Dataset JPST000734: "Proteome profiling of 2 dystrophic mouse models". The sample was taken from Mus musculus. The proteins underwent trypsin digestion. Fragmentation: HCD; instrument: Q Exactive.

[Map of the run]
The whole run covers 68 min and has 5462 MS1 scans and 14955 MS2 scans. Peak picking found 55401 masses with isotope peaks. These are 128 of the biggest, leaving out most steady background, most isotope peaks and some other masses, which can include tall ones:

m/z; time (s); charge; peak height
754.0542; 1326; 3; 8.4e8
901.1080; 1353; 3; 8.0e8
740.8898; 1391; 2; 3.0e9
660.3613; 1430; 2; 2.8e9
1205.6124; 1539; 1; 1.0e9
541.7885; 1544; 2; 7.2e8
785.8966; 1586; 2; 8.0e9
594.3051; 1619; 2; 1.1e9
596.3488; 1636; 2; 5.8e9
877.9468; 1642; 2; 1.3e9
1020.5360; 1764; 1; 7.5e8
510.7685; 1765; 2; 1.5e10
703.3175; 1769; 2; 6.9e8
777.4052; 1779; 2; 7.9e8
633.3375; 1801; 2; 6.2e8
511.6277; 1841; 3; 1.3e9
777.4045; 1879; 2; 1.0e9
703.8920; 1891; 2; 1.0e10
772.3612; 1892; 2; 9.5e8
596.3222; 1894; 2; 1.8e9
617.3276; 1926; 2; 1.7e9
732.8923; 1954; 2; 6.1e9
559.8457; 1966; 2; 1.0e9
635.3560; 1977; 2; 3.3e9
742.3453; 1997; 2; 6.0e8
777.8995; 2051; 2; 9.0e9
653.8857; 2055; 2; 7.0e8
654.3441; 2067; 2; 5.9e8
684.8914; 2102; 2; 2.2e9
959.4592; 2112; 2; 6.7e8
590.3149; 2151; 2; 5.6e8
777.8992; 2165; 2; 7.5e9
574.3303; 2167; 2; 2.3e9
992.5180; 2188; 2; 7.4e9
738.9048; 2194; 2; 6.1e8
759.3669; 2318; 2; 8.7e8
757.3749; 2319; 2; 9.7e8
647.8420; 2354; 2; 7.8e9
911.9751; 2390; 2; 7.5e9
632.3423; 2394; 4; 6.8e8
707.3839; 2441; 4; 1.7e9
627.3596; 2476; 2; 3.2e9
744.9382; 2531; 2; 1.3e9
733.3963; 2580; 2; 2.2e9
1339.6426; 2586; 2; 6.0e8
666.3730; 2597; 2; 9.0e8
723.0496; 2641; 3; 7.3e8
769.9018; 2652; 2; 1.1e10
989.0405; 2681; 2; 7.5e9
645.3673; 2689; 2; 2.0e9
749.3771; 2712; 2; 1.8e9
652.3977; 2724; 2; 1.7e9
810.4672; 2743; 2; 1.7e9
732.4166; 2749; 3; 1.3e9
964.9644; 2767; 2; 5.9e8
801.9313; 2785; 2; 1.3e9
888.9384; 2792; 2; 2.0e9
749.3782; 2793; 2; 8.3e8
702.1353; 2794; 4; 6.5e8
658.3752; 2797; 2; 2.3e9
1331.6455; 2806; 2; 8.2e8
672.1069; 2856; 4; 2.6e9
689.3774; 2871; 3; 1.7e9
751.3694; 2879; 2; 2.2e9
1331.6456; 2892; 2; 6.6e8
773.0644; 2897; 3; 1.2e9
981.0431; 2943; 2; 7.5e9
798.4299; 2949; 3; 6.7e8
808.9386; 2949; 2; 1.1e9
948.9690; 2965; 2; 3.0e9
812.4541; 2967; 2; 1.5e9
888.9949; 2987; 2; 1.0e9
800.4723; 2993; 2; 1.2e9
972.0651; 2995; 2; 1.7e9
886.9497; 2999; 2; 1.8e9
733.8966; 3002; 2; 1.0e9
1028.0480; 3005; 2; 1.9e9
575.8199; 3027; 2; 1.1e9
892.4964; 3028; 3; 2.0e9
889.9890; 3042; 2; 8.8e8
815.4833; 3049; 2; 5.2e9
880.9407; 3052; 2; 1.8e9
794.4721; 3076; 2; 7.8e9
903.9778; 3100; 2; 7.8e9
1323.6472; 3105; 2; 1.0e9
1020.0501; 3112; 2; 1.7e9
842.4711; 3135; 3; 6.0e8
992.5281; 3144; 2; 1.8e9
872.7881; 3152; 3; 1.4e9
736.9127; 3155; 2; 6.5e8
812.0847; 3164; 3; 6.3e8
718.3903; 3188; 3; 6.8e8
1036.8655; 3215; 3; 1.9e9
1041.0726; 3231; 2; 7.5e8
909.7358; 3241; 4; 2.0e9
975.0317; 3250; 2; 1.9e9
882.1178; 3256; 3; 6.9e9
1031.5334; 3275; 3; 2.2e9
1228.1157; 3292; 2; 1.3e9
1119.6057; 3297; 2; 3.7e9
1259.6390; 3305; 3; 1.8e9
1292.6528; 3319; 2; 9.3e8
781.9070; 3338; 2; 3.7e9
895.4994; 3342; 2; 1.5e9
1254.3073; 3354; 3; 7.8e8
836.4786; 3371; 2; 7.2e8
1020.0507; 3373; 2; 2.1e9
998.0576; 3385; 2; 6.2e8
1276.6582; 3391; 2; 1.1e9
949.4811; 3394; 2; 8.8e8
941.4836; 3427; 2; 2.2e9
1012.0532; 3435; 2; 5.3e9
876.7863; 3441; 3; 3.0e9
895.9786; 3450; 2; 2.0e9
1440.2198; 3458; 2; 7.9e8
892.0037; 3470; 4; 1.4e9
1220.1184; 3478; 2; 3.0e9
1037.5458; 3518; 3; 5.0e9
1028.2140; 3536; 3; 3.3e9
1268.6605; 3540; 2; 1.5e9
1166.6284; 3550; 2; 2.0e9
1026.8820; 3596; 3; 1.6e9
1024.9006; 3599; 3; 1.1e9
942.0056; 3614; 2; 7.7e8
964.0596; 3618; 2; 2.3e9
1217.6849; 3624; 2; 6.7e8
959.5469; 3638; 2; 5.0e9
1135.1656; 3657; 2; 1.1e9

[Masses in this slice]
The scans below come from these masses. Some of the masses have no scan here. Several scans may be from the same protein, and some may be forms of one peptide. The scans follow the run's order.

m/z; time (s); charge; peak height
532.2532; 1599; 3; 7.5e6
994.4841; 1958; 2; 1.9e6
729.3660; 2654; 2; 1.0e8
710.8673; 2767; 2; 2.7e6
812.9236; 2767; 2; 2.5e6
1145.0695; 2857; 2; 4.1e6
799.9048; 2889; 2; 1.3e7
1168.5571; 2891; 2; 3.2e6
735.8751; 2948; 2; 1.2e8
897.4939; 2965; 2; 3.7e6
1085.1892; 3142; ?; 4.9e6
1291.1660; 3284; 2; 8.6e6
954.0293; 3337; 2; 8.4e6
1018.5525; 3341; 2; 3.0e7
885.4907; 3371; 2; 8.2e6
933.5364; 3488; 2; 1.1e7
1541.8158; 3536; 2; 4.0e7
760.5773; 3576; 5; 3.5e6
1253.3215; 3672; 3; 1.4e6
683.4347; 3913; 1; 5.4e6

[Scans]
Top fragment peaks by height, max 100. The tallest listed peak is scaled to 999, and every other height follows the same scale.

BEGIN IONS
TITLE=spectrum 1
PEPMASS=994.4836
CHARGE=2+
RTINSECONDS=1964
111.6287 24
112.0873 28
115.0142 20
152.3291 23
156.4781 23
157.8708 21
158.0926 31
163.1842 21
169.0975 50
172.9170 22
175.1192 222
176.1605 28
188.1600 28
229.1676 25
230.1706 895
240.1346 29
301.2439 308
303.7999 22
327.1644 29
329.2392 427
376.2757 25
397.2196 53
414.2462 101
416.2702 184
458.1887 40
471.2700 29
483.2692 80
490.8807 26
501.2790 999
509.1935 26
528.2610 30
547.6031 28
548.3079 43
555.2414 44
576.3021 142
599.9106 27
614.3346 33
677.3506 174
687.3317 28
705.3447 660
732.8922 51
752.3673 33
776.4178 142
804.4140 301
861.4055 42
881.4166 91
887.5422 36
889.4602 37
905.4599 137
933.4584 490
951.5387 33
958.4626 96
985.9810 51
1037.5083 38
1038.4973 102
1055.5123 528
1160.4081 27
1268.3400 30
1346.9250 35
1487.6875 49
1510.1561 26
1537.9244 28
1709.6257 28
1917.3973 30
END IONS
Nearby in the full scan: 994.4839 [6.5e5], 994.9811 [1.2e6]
Peptide: (tmt)-VSC(cam)EVEPPGTSDSPAAR
Probability: 99%
Other contenders: n/a
From: Ral guanine nucleotide dissociation stimulator-like 2 (Rgl2, Q61193)
Peaks accounted for: y1 175.1192, y4 414.2462, y5 501.2790, y9 861.4055, y10 958.4626, y11 1055.5123, y11 2+ 528.2610, b1 329.2392, b2 416.2702, b3 576.3021, b4 705.3447, b5 804.4140, b6 933.4584, b12 1487.6875, y1-NH3 158.0926, y4-NH3 397.2196, y5-H2O 483.2692, y11-H2O 1037.5083, b4-H2O 687.3317, a1 301.2439, a3 548.3079, a4 677.3506, a5 776.4178, a6 905.4599, internal PA 169.0975, internal PAA 240.1346, internal SPAA 327.1644, internal PGTSD 458.1887, internal PPGTSD 555.2414, imm. R-NH3 112.0873, whole tag 230.1706

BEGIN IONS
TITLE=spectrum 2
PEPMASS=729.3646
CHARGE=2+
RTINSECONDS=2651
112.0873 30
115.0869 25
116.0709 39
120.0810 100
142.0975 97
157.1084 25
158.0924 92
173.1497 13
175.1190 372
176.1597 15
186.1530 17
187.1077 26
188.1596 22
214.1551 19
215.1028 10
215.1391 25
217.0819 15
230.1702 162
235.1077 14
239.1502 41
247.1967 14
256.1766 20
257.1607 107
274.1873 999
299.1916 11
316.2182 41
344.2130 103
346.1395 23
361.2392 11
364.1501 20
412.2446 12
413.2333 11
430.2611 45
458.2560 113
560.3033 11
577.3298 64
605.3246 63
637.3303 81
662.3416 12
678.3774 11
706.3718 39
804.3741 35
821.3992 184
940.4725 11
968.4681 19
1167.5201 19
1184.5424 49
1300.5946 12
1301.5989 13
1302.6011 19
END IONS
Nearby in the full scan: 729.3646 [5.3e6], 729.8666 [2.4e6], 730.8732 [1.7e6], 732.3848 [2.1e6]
Peptide: (tmt)-NNFTDFTDVR
Probability: 99%
Other contenders: n/a
From: Adenosine 5'-monophosphoramidase HINT3 (Hint3, Q9CPS6)
Peaks accounted for: y1 175.1190, y2 274.1873, y5 637.3303, b1 344.2130, b2 458.2560, b3 605.3246, b4 706.3718, b5 821.3992, b6 968.4681, b8 1184.5424, y1-H2O 157.1084, y1-NH3 158.0924, y2-H2O 256.1766, y2-NH3 257.1607, b5-NH3 804.3741, b8-NH3 1167.5201, a1 316.2182, a2 430.2611, a3 577.3298, a4 678.3774, a6 940.4725, internal DV-CO 187.1077, internal DV 215.1028, internal TD 217.0819, internal FTD-H2O 346.1395, internal FTD 364.1501, imm. R-NH3 112.0873, imm. F 120.0810, whole tag 230.1702

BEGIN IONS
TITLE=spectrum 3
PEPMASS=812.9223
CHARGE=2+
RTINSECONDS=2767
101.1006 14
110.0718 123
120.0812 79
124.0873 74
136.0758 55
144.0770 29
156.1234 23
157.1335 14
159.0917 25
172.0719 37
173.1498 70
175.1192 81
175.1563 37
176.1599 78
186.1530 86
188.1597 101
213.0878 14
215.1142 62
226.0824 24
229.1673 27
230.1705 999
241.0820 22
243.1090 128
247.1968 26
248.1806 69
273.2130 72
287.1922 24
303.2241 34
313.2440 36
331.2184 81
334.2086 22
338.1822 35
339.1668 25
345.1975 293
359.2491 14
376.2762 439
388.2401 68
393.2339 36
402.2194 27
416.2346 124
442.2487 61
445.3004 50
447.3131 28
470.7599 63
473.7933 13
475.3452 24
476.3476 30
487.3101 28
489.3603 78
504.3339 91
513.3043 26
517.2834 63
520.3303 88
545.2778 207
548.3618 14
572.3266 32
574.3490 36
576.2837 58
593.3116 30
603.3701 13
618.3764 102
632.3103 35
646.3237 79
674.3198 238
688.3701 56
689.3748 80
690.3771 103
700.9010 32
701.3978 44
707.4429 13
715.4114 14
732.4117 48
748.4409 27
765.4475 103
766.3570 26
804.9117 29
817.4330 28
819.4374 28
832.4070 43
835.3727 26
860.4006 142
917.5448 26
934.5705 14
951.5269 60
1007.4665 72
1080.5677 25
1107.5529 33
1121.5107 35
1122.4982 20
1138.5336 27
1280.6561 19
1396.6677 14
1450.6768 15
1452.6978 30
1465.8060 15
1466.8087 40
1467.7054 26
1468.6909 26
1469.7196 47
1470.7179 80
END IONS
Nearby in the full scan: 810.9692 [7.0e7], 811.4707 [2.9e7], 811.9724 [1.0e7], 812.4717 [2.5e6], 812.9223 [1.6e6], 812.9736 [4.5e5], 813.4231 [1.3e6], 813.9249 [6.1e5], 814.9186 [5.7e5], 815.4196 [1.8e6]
Peptide: (tmt)-DAEEWFNQK(tmt)
Probability: 99%
Other contenders: n/a
From: Keratin, type I cytoskeletal 10 (Krt10, P02535) (or a close relative), a common contaminant
Peaks accounted for: y1 376.2762, y2 504.3339, y3 618.3764, y4 765.4475, y5 951.5269, y6 1080.5677, y8 1280.6561, b1 345.1975, b2 416.2346, b3 545.2778, b4 674.3198, b5 860.4006, b6 1007.4665, b7 1121.5107, y1-NH3 359.2491, y2-NH3 487.3101, y8-NH3 2+ 632.3103, a2 388.2401, a3 517.2834, a4 646.3237, a5 832.4070, imm. F 120.0812, imm. W 159.0917, whole tag 230.1705

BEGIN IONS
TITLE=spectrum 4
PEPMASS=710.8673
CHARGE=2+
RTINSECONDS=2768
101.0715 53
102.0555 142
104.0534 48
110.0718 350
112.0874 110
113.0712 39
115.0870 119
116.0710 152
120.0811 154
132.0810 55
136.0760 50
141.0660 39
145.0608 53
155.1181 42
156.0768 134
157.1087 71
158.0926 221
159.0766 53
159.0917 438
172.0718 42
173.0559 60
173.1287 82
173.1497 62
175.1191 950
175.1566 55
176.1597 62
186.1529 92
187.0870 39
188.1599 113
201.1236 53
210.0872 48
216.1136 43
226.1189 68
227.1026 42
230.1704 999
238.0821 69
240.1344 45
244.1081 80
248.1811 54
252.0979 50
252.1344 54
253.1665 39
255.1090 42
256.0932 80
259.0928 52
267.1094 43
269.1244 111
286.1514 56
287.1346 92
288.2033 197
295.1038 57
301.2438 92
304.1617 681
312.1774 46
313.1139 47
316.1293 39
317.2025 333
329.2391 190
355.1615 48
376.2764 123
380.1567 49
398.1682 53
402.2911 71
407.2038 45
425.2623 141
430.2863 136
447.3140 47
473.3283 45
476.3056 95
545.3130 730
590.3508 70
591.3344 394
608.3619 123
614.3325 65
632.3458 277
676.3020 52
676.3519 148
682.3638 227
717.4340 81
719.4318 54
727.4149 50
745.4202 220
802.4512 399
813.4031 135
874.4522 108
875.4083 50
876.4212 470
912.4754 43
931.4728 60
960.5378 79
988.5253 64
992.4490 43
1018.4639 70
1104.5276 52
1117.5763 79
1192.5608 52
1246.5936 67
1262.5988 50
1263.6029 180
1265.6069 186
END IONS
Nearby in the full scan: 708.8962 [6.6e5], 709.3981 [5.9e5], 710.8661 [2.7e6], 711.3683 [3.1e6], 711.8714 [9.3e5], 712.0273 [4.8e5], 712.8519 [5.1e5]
Peptide: (tmt)-SLDSLGWEER
Probability: 99%
Other contenders: n/a
From: 4'-phosphopantetheine phosphatase (Pank4, Q80YV4)
Peaks accounted for: y1 175.1191, y2 304.1617, y5 676.3020, y7 876.4212, y9 1104.5276, b1 317.2025, b2 430.2863, b3 545.3130, b4 632.3458, b6 802.4512, b7 988.5253, b8 1117.5763, y1-H2O 157.1087, y1-NH3 158.0926, y2-H2O 286.1514, y2-NH3 287.1346, b4-H2O 614.3325, b5-H2O 727.4149, a2 402.2911, a7 960.5378, internal SL-CO 173.1287, internal SL 201.1236, internal GW-CO 216.1136, internal GW 244.1081, internal EE 259.0928, internal WE 316.1293, imm. E 102.0555, imm. R-NH3 112.0874, imm. W 159.0917, whole tag 230.1704

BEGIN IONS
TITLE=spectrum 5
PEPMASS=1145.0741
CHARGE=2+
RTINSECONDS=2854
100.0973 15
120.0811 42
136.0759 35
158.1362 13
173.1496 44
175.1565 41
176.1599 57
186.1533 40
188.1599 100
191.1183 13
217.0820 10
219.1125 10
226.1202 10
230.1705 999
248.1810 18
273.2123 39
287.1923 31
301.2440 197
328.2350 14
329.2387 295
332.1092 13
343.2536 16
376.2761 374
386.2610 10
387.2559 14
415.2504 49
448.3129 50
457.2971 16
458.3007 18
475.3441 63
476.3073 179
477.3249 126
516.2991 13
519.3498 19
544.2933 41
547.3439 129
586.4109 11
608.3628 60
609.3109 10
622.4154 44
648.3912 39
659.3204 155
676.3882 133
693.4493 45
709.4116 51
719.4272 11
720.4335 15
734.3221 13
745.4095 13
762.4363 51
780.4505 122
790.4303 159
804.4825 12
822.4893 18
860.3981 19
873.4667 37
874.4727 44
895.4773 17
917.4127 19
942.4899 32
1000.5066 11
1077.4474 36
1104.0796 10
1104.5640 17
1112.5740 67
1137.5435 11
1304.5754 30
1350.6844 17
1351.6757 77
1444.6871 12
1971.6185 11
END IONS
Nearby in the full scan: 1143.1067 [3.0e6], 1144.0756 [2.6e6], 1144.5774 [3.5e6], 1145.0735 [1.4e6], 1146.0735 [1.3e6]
Peptide: (tmt)-GQEDSNGC(cam)INYEAFVK(tmt)
Probability: 90%
Other contenders: n/a
From: Myosin light chain 1/3, skeletal muscle isoform (Myl1, P05977) (or a close relative)
Peaks accounted for: y1 376.2761, y2 475.3441, y3 622.4154, y4 693.4493, y5 822.4893, b1 287.1923, b2 415.2504, b3 544.2933, b4 659.3204, b6 860.3981, b7 917.4127, b8 1077.4474, b10 1304.5754, y5-H2O 804.4825, a2 387.2559, a3 516.2991, internal EDS 332.1092, imm. F 120.0811, imm. Y 136.0759, whole tag 230.1705

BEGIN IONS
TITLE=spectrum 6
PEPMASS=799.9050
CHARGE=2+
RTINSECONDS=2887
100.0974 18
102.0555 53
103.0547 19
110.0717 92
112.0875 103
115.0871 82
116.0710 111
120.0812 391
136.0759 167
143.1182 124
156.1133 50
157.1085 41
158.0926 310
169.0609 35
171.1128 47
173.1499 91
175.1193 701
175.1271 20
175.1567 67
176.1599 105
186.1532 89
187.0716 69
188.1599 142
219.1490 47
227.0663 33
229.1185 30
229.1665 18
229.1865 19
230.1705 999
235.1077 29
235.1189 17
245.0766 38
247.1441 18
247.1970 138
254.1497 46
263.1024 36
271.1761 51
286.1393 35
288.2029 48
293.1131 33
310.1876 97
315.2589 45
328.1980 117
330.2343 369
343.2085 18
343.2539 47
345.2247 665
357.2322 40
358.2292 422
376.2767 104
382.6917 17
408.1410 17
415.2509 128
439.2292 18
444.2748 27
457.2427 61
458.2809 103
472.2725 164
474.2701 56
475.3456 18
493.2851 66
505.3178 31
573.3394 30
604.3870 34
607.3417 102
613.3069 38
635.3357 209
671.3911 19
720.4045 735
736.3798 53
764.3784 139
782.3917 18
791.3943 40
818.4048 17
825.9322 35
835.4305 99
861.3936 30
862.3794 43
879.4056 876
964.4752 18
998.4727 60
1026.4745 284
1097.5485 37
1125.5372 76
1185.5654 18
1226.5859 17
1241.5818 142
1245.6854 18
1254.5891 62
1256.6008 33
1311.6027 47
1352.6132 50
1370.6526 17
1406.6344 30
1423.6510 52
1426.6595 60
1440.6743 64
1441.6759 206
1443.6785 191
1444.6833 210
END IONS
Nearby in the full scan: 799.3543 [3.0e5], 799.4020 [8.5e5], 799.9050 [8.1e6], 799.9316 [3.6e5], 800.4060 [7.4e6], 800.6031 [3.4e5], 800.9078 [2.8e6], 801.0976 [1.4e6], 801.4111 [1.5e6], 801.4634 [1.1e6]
Peptide: (tmt)-QGGYEDFVEGLR
Probability: 99%
Other contenders: n/a
From: Myosin light chain 1/3, skeletal muscle isoform (Myl1, P05977)
Peaks accounted for: y1 175.1193, y2 288.2029, y3 345.2247, y4 474.2701, y5 573.3394, y6 720.4045, y7 835.4305, y8 964.4752, y11 1241.5818, b1 358.2292, b2 415.2509, b3 472.2725, b4 635.3357, b5 764.3784, b6 879.4056, b7 1026.4745, b8 1125.5372, b9 1254.5891, b10 1311.6027, y1-H2O 157.1085, y1-NH3 158.0926, y2-NH3 271.1761, y3-NH3 328.1980, y4-NH3 457.2427, y7-NH3 818.4048, b6-H2O 861.3936, b6-NH3 862.3794, a1 330.2343, a3 444.2748, a4 607.3417, a5 736.3798, a7 998.4727, a8 1097.5485, a9 1226.5859, precursor-NH3 2+ 791.3943, internal GL-CO 143.1182, internal EG-H2O 169.0609, internal GL 171.1128, internal EG 187.0716, internal FV-CO 219.1490, internal ED-H2O 227.0663, internal VE 229.1185, internal DF-CO 235.1077, internal ED 245.0766, internal FV 247.1441, internal DF 263.1024, internal VEG 286.1393, internal YE 293.1131, internal YED 408.1410, imm. E 102.0555, imm. R-NH3 112.0875, imm. F 120.0812, imm. Y 136.0759, whole tag 230.1705

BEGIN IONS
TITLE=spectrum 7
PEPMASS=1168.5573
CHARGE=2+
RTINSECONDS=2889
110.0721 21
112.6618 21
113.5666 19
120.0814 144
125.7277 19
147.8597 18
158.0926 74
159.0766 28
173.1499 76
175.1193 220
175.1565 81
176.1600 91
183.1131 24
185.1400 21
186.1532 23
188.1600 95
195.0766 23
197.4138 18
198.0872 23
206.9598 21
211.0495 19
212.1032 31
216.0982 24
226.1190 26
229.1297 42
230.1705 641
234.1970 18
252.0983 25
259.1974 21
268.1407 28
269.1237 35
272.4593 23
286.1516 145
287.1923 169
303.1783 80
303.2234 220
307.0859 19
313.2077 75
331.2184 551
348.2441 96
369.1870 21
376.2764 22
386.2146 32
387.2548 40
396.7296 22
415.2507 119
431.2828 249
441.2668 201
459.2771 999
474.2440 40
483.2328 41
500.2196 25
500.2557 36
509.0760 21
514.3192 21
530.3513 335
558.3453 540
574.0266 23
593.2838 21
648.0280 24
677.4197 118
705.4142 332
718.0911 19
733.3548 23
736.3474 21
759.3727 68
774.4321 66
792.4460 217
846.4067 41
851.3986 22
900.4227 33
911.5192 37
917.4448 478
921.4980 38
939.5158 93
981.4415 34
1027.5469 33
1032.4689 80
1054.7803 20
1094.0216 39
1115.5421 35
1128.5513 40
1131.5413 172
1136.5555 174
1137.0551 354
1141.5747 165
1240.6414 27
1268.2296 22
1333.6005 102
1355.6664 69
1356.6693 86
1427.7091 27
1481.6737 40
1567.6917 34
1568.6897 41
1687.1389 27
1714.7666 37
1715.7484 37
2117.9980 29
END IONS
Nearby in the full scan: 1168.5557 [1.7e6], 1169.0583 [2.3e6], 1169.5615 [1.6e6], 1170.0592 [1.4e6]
Peptide: (tmt)-TQVFSFSDVDASSATNM(ox)QR
Probability: 99%
Other contenders: n/a
From: FAST kinase domain-containing protein 2, mitochondrial (Fastkd2, Q922E6)
Peaks accounted for: y1 175.1193, y2 303.1783, y6 736.3474, y9 981.4415, b1 331.2184, b2 459.2771, b3 558.3453, b4 705.4142, b5 792.4460, b6 939.5158, b8 1141.5747, b9 1240.6414, b10 1355.6664, y1-NH3 158.0926, y2-NH3 286.1516, y3-CH4SO 386.2146, y4-CH4SO 500.2557, y7-CH4SO 759.3727, y8-CH4SO 846.4067, y9-CH4SO 917.4448, y10-CH4SO 1032.4689, y11-CH4SO 1131.5413, y13-CH4SO 1333.6005, y15-CH4SO 1567.6917, y16-CH4SO 1714.7666, b2-H2O 441.2668, b5-H2O 774.4321, b6-H2O 921.4980, a1 303.2234, a2 431.2828, a3 530.3513, a4 677.4197, a6 911.5192, precursor-CH4SO 2+ 1136.5555, internal AS 159.0766, internal TN-H2O 198.0872, internal TN 216.0982, imm. F 120.0814, whole tag 230.1705, precursor-CH4SO 2+ iso1 1137.0551, b10 iso1 1356.6693, y15-CH4SO iso1 1568.6897

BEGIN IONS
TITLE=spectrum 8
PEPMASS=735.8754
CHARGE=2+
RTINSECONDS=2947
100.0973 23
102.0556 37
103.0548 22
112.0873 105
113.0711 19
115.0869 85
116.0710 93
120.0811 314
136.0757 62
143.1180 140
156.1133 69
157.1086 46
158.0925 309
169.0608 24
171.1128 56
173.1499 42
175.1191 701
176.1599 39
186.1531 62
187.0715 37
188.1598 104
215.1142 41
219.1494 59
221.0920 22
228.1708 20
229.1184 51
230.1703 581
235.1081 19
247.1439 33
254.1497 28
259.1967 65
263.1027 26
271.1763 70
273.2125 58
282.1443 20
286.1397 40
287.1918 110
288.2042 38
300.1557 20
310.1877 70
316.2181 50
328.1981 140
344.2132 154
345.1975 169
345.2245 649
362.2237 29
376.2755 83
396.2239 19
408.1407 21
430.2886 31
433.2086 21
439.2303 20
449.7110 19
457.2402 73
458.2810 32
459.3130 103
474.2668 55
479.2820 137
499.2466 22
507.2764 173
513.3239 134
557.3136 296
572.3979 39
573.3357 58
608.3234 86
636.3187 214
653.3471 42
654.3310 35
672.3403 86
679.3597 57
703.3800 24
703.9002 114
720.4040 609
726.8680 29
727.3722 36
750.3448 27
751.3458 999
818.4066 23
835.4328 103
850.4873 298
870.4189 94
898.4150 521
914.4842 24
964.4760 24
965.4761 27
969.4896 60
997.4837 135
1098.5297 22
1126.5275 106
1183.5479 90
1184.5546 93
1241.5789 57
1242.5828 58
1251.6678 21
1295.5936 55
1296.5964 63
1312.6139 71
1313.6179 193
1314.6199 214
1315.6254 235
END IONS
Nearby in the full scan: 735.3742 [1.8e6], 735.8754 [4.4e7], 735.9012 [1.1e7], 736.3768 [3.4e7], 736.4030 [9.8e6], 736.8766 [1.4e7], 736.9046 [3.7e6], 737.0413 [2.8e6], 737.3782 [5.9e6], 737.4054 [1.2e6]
Relative to scan 6, the neutral mass is about 128.06 Da lighter. Shared peaks include scan 6's y1, y2, y3, y4, y5, y6, y7 and y8. Moved by the same mass: that scan's b2 to 287.1918 (b1 here), b3 to 344.2132 (b2 here), b4 to 507.2764 (b3 here), b5 to 636.3187 (b4 here), b6 to 751.3458 (b5 here).
Peptide: (tmt)-GGYEDFVEGLR
Probability: 99%
Other contenders: n/a
From: Myosin light chain 1/3, skeletal muscle isoform (Myl1, P05977)
Peaks accounted for: y1 175.1191, y2 288.2042, y3 345.2245, y4 474.2668, y5 573.3357, y6 720.4040, y7 835.4328, y8 964.4760, y10 1184.5546, b1 287.1918, b2 344.2132, b3 507.2764, b4 636.3187, b5 751.3458, b6 898.4150, b7 997.4837, b8 1126.5275, b9 1183.5479, y1-H2O 157.1086, y1-NH3 158.0925, y2-NH3 271.1763, y3-NH3 328.1981, y4-NH3 457.2402, y6-NH3 703.3800, y7-NH3 818.4066, a1 259.1967, a2 316.2181, a3 479.2820, a4 608.3234, a6 870.4189, a7 969.4896, a8 1098.5297, precursor-H2O 2+ 726.8680, internal GL-CO 143.1180, internal EG-H2O 169.0608, internal GL 171.1128, internal EG 187.0715, internal FV-CO 219.1494, internal GY 221.0920, internal VE 229.1184, internal DF-CO 235.1081, internal FV 247.1439, internal DF 263.1027, internal EGL-H2O 282.1443, internal VEG 286.1397, internal EGL 300.1557, internal YED 408.1407, internal FVEG 433.2086, imm. E 102.0556, imm. R-NH3 112.0873, imm. F 120.0811, imm. Y 136.0757, whole tag 230.1703, precursor-H2O 2+ iso1 727.3722, y8 iso1 965.4761

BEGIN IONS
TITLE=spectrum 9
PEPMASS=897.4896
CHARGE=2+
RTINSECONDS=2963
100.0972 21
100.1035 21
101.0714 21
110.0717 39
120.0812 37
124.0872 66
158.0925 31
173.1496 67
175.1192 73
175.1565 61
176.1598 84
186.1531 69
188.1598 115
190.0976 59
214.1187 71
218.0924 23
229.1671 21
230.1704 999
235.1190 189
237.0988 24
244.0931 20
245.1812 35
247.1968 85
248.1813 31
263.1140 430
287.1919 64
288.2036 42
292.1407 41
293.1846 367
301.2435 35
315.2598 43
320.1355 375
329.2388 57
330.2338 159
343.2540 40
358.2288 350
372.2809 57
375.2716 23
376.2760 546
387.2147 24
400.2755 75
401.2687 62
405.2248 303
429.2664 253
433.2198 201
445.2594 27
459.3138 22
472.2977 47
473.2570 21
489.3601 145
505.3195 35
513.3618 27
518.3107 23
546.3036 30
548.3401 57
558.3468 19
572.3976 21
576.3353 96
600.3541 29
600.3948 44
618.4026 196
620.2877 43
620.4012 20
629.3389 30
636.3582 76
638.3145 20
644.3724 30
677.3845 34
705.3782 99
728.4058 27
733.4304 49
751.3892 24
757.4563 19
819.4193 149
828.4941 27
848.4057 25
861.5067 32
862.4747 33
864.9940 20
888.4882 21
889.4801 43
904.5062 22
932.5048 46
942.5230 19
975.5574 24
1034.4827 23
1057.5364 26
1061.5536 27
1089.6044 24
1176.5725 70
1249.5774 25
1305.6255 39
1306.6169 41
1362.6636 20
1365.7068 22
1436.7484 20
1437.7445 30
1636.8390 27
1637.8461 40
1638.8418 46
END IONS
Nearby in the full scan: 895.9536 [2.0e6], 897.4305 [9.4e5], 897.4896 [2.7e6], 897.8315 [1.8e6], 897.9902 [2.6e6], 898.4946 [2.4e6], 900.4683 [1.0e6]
Peptide: (tmt)-QAFENIEDEIK(tmt)
Probability: 99%
Other contenders: n/a
From: Calsequestrin-1 (Casq1, O09165)
Peaks accounted for: y1 376.2760, y2 489.3601, y3 618.4026, y4 733.4304, y5 862.4747, y6 975.5574, y7 1089.6044, y9 1365.7068, y10 1436.7484, b1 358.2288, b2 429.2664, b3 576.3353, b4 705.3782, b5 819.4193, b6 932.5048, b7 1061.5536, b8 1176.5725, b9 1305.6255, y3-H2O 600.3948, a1 330.2338, a2 401.2687, a3 548.3401, a4 677.3845, a6 904.5062, precursor-H2O 2+ 888.4882, imm. Q 101.0714, imm. F 120.0812, whole tag 230.1704, y10 iso1 1437.7445

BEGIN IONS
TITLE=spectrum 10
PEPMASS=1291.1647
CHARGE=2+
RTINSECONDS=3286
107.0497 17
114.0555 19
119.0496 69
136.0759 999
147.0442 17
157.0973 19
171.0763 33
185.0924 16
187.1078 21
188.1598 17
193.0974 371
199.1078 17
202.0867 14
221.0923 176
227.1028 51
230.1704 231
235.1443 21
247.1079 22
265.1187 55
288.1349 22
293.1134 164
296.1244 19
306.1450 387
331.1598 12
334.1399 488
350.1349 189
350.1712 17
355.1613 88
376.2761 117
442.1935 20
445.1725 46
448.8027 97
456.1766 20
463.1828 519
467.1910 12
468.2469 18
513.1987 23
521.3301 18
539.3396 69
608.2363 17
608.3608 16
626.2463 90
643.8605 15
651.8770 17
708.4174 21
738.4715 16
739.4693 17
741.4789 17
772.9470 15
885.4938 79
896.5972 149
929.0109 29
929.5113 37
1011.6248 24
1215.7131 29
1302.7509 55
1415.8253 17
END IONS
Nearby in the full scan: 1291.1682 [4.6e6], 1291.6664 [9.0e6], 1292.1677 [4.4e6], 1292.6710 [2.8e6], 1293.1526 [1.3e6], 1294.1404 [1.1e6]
Peptide: (ac)-AGYEYVSPEQLSGFDK(tmt)YK(tmt)
Probability: 99%
Other contenders: n/a
From: Ethanolaminephosphotransferase 1 (Selenoi, Q80TA1)
Peaks accounted for: y1 376.2761, y2 539.3396, y3 896.5972, y4 1011.6248, y6 1215.7131, y7 1302.7509, y8 1415.8253, y11 2+ 885.4938, y12 2+ 929.0109, b1 114.0555, b2 171.0763, b3 334.1399, b4 463.1828, b5 626.2463, y2-H2O 521.3301, b4-H2O 445.1725, b5-H2O 608.2363, a3 306.1450, internal SP-CO 157.0973, internal SP 185.0924, internal VS 187.1078, internal GY-CO 193.0974, internal PE-CO 199.1078, internal GY 221.0923, internal PE 227.1028, internal YE-CO 265.1187, internal YE 293.1134, internal GYE 350.1349, internal YVS 350.1712, internal PEQ 355.1613, internal SPEQ 442.1935, internal YEY 456.1766, internal PEQL 468.2469, internal GYEY 513.1987, imm. Y 136.0759, whole tag 230.1704, y12 2+ iso1 929.5113

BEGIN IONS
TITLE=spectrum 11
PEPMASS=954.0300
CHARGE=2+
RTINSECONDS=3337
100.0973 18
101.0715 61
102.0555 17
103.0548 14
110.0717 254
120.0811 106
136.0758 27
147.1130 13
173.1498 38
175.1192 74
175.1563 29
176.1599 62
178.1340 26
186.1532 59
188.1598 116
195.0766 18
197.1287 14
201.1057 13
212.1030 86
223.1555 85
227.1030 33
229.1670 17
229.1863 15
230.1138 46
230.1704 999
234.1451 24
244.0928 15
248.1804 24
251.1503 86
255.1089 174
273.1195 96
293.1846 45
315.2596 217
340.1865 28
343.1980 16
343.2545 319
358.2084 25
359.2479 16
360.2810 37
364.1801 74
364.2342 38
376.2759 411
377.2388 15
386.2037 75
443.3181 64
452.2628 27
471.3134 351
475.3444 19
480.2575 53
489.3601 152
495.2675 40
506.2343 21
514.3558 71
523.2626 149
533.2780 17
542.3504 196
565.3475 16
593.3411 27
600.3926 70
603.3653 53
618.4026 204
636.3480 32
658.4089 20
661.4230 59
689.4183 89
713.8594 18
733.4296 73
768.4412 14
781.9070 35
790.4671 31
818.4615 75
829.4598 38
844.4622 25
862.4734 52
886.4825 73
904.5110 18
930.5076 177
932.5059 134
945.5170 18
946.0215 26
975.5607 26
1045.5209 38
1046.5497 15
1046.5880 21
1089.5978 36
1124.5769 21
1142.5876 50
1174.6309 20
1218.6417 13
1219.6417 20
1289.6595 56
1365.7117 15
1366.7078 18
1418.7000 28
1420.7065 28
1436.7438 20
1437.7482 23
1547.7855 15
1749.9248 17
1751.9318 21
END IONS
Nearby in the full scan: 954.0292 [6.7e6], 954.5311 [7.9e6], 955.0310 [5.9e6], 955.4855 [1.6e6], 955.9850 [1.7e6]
Relative to scan 9, the neutral mass is about 113.08 Da heavier. Shared peaks include scan 9's y2, y3, y4, y5, y6, y7, y9 and y10. Moved by the same mass: that scan's b1 to 471.3134 (b2 here), b2 to 542.3504 (b3 here), b3 to 689.4183 (b4 here), b4 to 818.4615 (b5 here), b5 to 932.5059 (b6 here).
Peptide: (tmt)-LQAFENIEDEIK(tmt)
Probability: 99%
Other contenders: n/a
From: Calsequestrin-1 (Casq1, O09165)
Peaks accounted for: y1 376.2759, y2 489.3601, y3 618.4026, y4 733.4296, y5 862.4734, y6 975.5607, y7 1089.5978, y8 1218.6417, y9 1365.7117, y10 1436.7438, b1 343.2545, b2 471.3134, b3 542.3504, b4 689.4183, b5 818.4615, b6 932.5059, b8 1174.6309, b9 1289.6595, b10 1418.7000, y1-NH3 359.2479, y3-H2O 600.3926, y5-H2O 844.4622, y11-NH3 1547.7855, a1 315.2596, a2 443.3181, a3 514.3558, a4 661.4230, a5 790.4671, a6 904.5110, precursor-NH3 2+ 945.5170, internal EN 244.0928, imm. Q 101.0715, imm. E 102.0555, imm. F 120.0811, whole tag 230.1704, precursor-NH3 2+ iso1 946.0215, y9 iso1 1366.7078, y10 iso1 1437.7482

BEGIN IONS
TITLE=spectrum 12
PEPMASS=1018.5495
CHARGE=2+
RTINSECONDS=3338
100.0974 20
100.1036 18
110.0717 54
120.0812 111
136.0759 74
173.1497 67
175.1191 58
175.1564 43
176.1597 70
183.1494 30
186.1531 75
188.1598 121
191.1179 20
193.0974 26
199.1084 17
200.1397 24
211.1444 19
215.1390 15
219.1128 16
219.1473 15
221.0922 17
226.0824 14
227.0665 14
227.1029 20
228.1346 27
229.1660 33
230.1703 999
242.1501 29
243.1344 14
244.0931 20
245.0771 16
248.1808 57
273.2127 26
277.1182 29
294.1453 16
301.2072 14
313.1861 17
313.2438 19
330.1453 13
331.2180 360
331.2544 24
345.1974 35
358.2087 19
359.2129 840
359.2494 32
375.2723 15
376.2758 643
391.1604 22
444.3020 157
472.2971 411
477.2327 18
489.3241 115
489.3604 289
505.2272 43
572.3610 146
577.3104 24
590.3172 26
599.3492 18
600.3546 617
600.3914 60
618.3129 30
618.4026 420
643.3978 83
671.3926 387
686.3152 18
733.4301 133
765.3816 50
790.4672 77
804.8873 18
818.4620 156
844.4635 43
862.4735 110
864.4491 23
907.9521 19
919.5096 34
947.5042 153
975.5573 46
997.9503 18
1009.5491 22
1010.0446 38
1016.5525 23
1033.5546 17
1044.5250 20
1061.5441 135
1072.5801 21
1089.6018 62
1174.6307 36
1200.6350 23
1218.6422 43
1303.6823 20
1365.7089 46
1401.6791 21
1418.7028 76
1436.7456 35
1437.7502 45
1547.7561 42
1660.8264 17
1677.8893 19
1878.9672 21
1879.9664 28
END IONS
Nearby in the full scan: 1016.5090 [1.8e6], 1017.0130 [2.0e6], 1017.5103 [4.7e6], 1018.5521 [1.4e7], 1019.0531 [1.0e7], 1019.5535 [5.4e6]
Compared with scan 11, this peptide measures about 129.04 Da heavier. Shared peaks include scan 11's y3, y4, y5, y6, y7, y8, y9 and y10. Moved by the same mass: that scan's b1 to 472.2971 (b2 here), b2 to 600.3546 (b3 here), b3 to 671.3926 (b4 here), b4 to 818.4620 (b5 here), b5 to 947.5042 (b6 here).
Peptide: (tmt)-ELQAFENIEDEIK(tmt)
Probability: 99%
Other contenders: n/a
From: Calsequestrin-1 (Casq1, O09165)
Peaks accounted for: y1 376.2758, y2 489.3604, y3 618.4026, y4 733.4301, y5 862.4735, y6 975.5573, y7 1089.6018, y8 1218.6422, y9 1365.7089, y10 1436.7456, y12 1677.8893, b1 359.2129, b2 472.2971, b3 600.3546, b4 671.3926, b5 818.4620, b6 947.5042, b7 1061.5441, b8 1174.6307, b9 1303.6823, b10 1418.7028, b11 1547.7561, b12 1660.8264, y1-NH3 359.2494, y3-H2O 600.3914, y5-H2O 844.4635, y7-NH3 1072.5801, y8-H2O 1200.6350, b7-NH3 1044.5250, b10-NH3 1401.6791, a1 331.2180, a2 444.3020, a3 572.3610, a4 643.3978, a5 790.4672, a6 919.5096, a7 1033.5546, precursor-H2O 2+ 1009.5491, precursor-NH3 2+ 1010.0446, internal AF-CO 191.1179, internal NI-CO 200.1397, internal IE-CO 215.1390, internal AF 219.1128, internal EN-H2O 226.0824, internal ED-H2O 227.0665, internal NI 228.1346, internal LQ 242.1501, internal IE 243.1344, internal EN 244.0931, internal ED 245.0771, internal FE 277.1182, internal LQA 313.1861, internal FEN 391.1604, imm. F 120.0812, whole tag 230.1703, y10 iso1 1437.7502

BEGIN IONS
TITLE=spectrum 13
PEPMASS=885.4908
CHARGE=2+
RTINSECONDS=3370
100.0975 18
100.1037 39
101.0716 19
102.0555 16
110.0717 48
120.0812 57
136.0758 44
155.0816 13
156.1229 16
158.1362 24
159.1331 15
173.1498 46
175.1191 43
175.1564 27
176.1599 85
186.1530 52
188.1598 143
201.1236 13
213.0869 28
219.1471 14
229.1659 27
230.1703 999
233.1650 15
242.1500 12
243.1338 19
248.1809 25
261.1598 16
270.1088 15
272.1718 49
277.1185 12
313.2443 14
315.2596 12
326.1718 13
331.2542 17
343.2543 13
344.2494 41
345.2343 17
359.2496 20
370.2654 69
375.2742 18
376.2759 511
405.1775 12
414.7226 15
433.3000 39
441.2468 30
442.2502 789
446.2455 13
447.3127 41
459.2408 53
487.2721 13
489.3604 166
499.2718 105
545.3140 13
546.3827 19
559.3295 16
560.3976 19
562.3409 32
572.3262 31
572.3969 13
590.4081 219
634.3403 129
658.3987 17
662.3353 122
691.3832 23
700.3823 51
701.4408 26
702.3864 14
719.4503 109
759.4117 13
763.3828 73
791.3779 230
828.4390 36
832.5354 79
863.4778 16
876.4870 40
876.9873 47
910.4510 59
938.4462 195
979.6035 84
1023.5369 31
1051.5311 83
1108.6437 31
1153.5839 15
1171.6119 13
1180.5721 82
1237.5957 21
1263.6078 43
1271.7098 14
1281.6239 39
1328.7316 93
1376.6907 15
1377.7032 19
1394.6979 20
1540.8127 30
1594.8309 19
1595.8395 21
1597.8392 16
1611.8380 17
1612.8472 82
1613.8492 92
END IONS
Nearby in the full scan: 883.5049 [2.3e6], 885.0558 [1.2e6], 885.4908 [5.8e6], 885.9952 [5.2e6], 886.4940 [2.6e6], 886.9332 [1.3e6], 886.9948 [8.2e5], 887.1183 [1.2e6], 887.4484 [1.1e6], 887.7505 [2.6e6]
Peptide: (tmt)-PDGYEFLETLK(tmt)
Probability: 99%
Other contenders: n/a
From: Calsequestrin-1 (Casq1, O09165)
Peaks accounted for: y1 376.2759, y2 489.3604, y3 590.4081, y4 719.4503, y5 832.5354, y6 979.6035, y7 1108.6437, y8 1271.7098, y9 1328.7316, b2 442.2502, b3 499.2718, b4 662.3353, b5 791.3779, b6 938.4462, b7 1051.5311, b8 1180.5721, b9 1281.6239, b10 1394.6979, y1-NH3 359.2496, y3-H2O 572.3969, y4-H2O 701.4408, b9-H2O 1263.6078, b10-H2O 1376.6907, a4 634.3403, a5 763.3828, a6 910.4510, a7 1023.5369, precursor-H2O 2+ 876.4870, internal FL-CO 233.1650, internal LE 243.1338, internal FL 261.1598, internal EF 277.1185, imm. E 102.0555, imm. F 120.0812, imm. Y 136.0758, whole tag 230.1703, precursor-H2O 2+ iso1 876.9873, b10-H2O iso1 1377.7032

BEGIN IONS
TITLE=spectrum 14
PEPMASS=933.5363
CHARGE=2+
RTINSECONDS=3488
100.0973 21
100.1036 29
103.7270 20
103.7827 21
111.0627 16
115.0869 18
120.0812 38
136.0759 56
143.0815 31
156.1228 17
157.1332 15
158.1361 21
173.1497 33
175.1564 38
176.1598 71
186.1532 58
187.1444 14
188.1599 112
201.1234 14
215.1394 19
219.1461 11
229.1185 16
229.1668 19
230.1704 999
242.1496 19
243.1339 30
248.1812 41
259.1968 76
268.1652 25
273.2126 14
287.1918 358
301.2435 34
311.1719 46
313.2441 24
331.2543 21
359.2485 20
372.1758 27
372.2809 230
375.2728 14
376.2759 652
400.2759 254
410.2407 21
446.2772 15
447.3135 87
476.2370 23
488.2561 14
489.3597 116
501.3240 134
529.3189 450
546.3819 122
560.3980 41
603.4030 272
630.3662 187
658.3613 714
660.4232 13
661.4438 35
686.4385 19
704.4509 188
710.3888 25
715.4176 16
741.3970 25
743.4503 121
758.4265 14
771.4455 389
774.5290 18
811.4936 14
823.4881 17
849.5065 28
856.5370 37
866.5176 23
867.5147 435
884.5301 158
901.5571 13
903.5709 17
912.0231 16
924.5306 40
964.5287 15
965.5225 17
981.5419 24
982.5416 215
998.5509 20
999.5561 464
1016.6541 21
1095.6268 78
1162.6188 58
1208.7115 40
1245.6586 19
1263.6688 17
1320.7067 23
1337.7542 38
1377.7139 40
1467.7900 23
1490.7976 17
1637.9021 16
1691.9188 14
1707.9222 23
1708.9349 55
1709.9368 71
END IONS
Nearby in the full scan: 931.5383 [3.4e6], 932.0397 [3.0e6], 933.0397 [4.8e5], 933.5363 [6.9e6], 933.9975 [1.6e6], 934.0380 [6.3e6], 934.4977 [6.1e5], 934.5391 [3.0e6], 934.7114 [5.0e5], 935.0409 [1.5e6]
Peptide: (tmt)-GLEELIDYTGGLK(tmt)
Probability: 99%
Other contenders: n/a
From: E3 ubiquitin-protein ligase RMND5A (Rmnd5a, Q80YQ8)
Peaks accounted for: y1 376.2759, y2 489.3597, y3 546.3819, y4 603.4030, y5 704.4509, y6 867.5147, y7 982.5416, y8 1095.6268, y9 1208.7115, y10 1337.7542, b1 287.1918, b2 400.2759, b3 529.3189, b4 658.3613, b5 771.4455, b6 884.5301, b7 999.5561, b8 1162.6188, b9 1263.6688, b11 1377.7139, b12 1490.7976, y1-NH3 359.2485, y5-H2O 686.4385, y6-H2O 849.5065, y7-H2O 964.5287, y7-NH3 965.5225, b6-H2O 866.5176, b7-H2O 981.5419, b9-H2O 1245.6586, a1 259.1968, a2 372.2809, a3 501.3240, a4 630.3662, a5 743.4503, a6 856.5370, precursor-H2O 2+ 924.5306, internal ID-CO 201.1234, internal LE-CO 215.1394, internal ID 229.1185, internal LE 243.1339, internal LEE 372.1758, imm. Y 136.0759, whole tag 230.1704

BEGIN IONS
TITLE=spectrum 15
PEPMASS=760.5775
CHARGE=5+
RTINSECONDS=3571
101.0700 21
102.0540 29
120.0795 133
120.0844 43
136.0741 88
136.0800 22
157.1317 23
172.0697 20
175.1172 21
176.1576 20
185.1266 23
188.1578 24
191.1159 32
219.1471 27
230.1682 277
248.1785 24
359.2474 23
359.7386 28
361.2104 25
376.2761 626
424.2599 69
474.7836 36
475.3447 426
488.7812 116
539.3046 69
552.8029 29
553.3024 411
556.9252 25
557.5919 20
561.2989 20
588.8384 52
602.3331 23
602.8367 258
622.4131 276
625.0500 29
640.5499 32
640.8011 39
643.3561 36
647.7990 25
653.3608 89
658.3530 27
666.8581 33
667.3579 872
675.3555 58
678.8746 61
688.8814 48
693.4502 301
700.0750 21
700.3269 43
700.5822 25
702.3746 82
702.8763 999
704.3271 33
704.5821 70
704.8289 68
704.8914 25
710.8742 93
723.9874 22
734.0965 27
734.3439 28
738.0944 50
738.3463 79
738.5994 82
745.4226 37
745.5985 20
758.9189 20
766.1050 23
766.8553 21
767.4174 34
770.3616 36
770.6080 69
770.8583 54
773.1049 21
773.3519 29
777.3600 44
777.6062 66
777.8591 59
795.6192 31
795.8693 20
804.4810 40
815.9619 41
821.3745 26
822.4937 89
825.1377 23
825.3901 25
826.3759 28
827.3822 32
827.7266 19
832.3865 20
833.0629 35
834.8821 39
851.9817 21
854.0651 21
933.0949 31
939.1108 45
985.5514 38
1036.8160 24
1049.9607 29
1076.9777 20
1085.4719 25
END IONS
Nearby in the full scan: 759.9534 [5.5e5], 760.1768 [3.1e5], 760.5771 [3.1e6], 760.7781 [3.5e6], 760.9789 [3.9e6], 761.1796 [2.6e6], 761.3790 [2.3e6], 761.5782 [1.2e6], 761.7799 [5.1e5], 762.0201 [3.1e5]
Peptide: no confident match

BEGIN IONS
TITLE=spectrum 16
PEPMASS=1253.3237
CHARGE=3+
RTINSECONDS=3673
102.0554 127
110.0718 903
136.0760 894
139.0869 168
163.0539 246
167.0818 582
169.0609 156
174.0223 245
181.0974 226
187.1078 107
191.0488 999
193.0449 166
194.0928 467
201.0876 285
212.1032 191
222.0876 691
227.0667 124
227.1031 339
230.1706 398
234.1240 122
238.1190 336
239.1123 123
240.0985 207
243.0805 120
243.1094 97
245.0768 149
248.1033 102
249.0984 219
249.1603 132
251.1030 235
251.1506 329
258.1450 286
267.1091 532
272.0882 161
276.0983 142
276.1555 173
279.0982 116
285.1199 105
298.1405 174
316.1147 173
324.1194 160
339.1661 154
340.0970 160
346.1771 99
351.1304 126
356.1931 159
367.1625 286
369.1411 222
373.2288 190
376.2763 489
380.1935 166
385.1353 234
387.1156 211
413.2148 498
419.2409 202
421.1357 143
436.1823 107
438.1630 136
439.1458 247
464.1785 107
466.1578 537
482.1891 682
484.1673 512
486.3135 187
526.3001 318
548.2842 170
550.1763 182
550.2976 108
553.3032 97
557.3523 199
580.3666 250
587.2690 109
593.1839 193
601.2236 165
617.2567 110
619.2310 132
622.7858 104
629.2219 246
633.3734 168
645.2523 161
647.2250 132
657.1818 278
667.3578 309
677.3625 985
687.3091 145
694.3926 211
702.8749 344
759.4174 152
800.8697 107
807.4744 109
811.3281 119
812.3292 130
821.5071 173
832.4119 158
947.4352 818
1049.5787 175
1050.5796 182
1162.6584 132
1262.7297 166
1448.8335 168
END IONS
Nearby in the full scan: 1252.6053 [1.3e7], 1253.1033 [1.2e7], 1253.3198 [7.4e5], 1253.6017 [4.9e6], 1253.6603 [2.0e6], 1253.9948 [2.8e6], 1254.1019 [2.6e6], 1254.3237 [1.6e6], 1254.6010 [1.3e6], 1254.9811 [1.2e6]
Peptide: (tmt)-E(me)LAC(cam)DDPEAEQVALLAVDYLNNHLLQGFK(tmt)
Probability: 40%
Other contenders: n/a
From: Alpha-2-HS-glycoprotein (Ahsg, P29699), if the peptide is right
Peaks accounted for: y1 376.2763, y3 580.3666, y5 821.5071, b1 373.2288, b2 486.3135, b3 557.3523, b5 832.4119, b6 947.4352, imm. E 102.0554, imm. H 110.0718, imm. Y 136.0760, whole tag 230.1706

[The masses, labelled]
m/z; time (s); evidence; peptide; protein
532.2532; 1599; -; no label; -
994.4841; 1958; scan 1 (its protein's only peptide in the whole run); (tmt)-VSC(cam)EVEPPGTSDSPAAR; Rgl2 (rests on one peptide)
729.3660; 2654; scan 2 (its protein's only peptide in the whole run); (tmt)-NNFTDFTDVR; Hint3 (rests on one peptide)
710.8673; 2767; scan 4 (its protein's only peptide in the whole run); (tmt)-SLDSLGWEER; Pank4 (rests on one peptide)
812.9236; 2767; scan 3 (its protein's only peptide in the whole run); (tmt)-DAEEWFNQK(tmt); Krt10 (or a close relative), a contaminant (rests on one peptide)
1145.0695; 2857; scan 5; (tmt)-GQEDSNGC(cam)INYEAFVK(tmt); Myl1 (or a close relative)
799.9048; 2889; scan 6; (tmt)-QGGYEDFVEGLR; Myl1
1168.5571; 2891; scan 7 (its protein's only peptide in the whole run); (tmt)-TQVFSFSDVDASSATNM(ox)QR; Fastkd2 (rests on one peptide)
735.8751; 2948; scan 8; (tmt)-GGYEDFVEGLR; Myl1
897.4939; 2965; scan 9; (tmt)-QAFENIEDEIK(tmt); Casq1
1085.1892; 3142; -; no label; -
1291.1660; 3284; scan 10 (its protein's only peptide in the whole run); (ac)-AGYEYVSPEQLSGFDK(tmt)YK(tmt); Selenoi (rests on one peptide)
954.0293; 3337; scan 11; (tmt)-LQAFENIEDEIK(tmt); Casq1
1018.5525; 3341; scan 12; (tmt)-ELQAFENIEDEIK(tmt); Casq1
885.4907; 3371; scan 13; (tmt)-PDGYEFLETLK(tmt); Casq1
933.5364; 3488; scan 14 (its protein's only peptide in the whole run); (tmt)-GLEELIDYTGGLK(tmt); Rmnd5a (rests on one peptide)
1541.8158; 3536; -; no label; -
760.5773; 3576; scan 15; no label; -
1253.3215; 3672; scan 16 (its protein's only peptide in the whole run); (tmt)-E(me)LAC(cam)DDPEAEQVALLAVDYLNNHLLQGFK(tmt) (only a guess); Ahsg, if the peptide is right (rests on one peptide)
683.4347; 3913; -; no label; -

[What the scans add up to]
- Scans 5, 6 and 8: 3 peptides of Myosin light chain 1/3, skeletal muscle isoform (Myl1, P05977). These scans cover residues 120-131 and 168-183 of its 188 residues. 1 of the peptides could also come from a close relative.
- Scans 9, 11, 12 and 13: 4 peptides of Calsequestrin-1 (Casq1, O09165). These scans cover residues 169-181 and 294-304 of its 405 residues.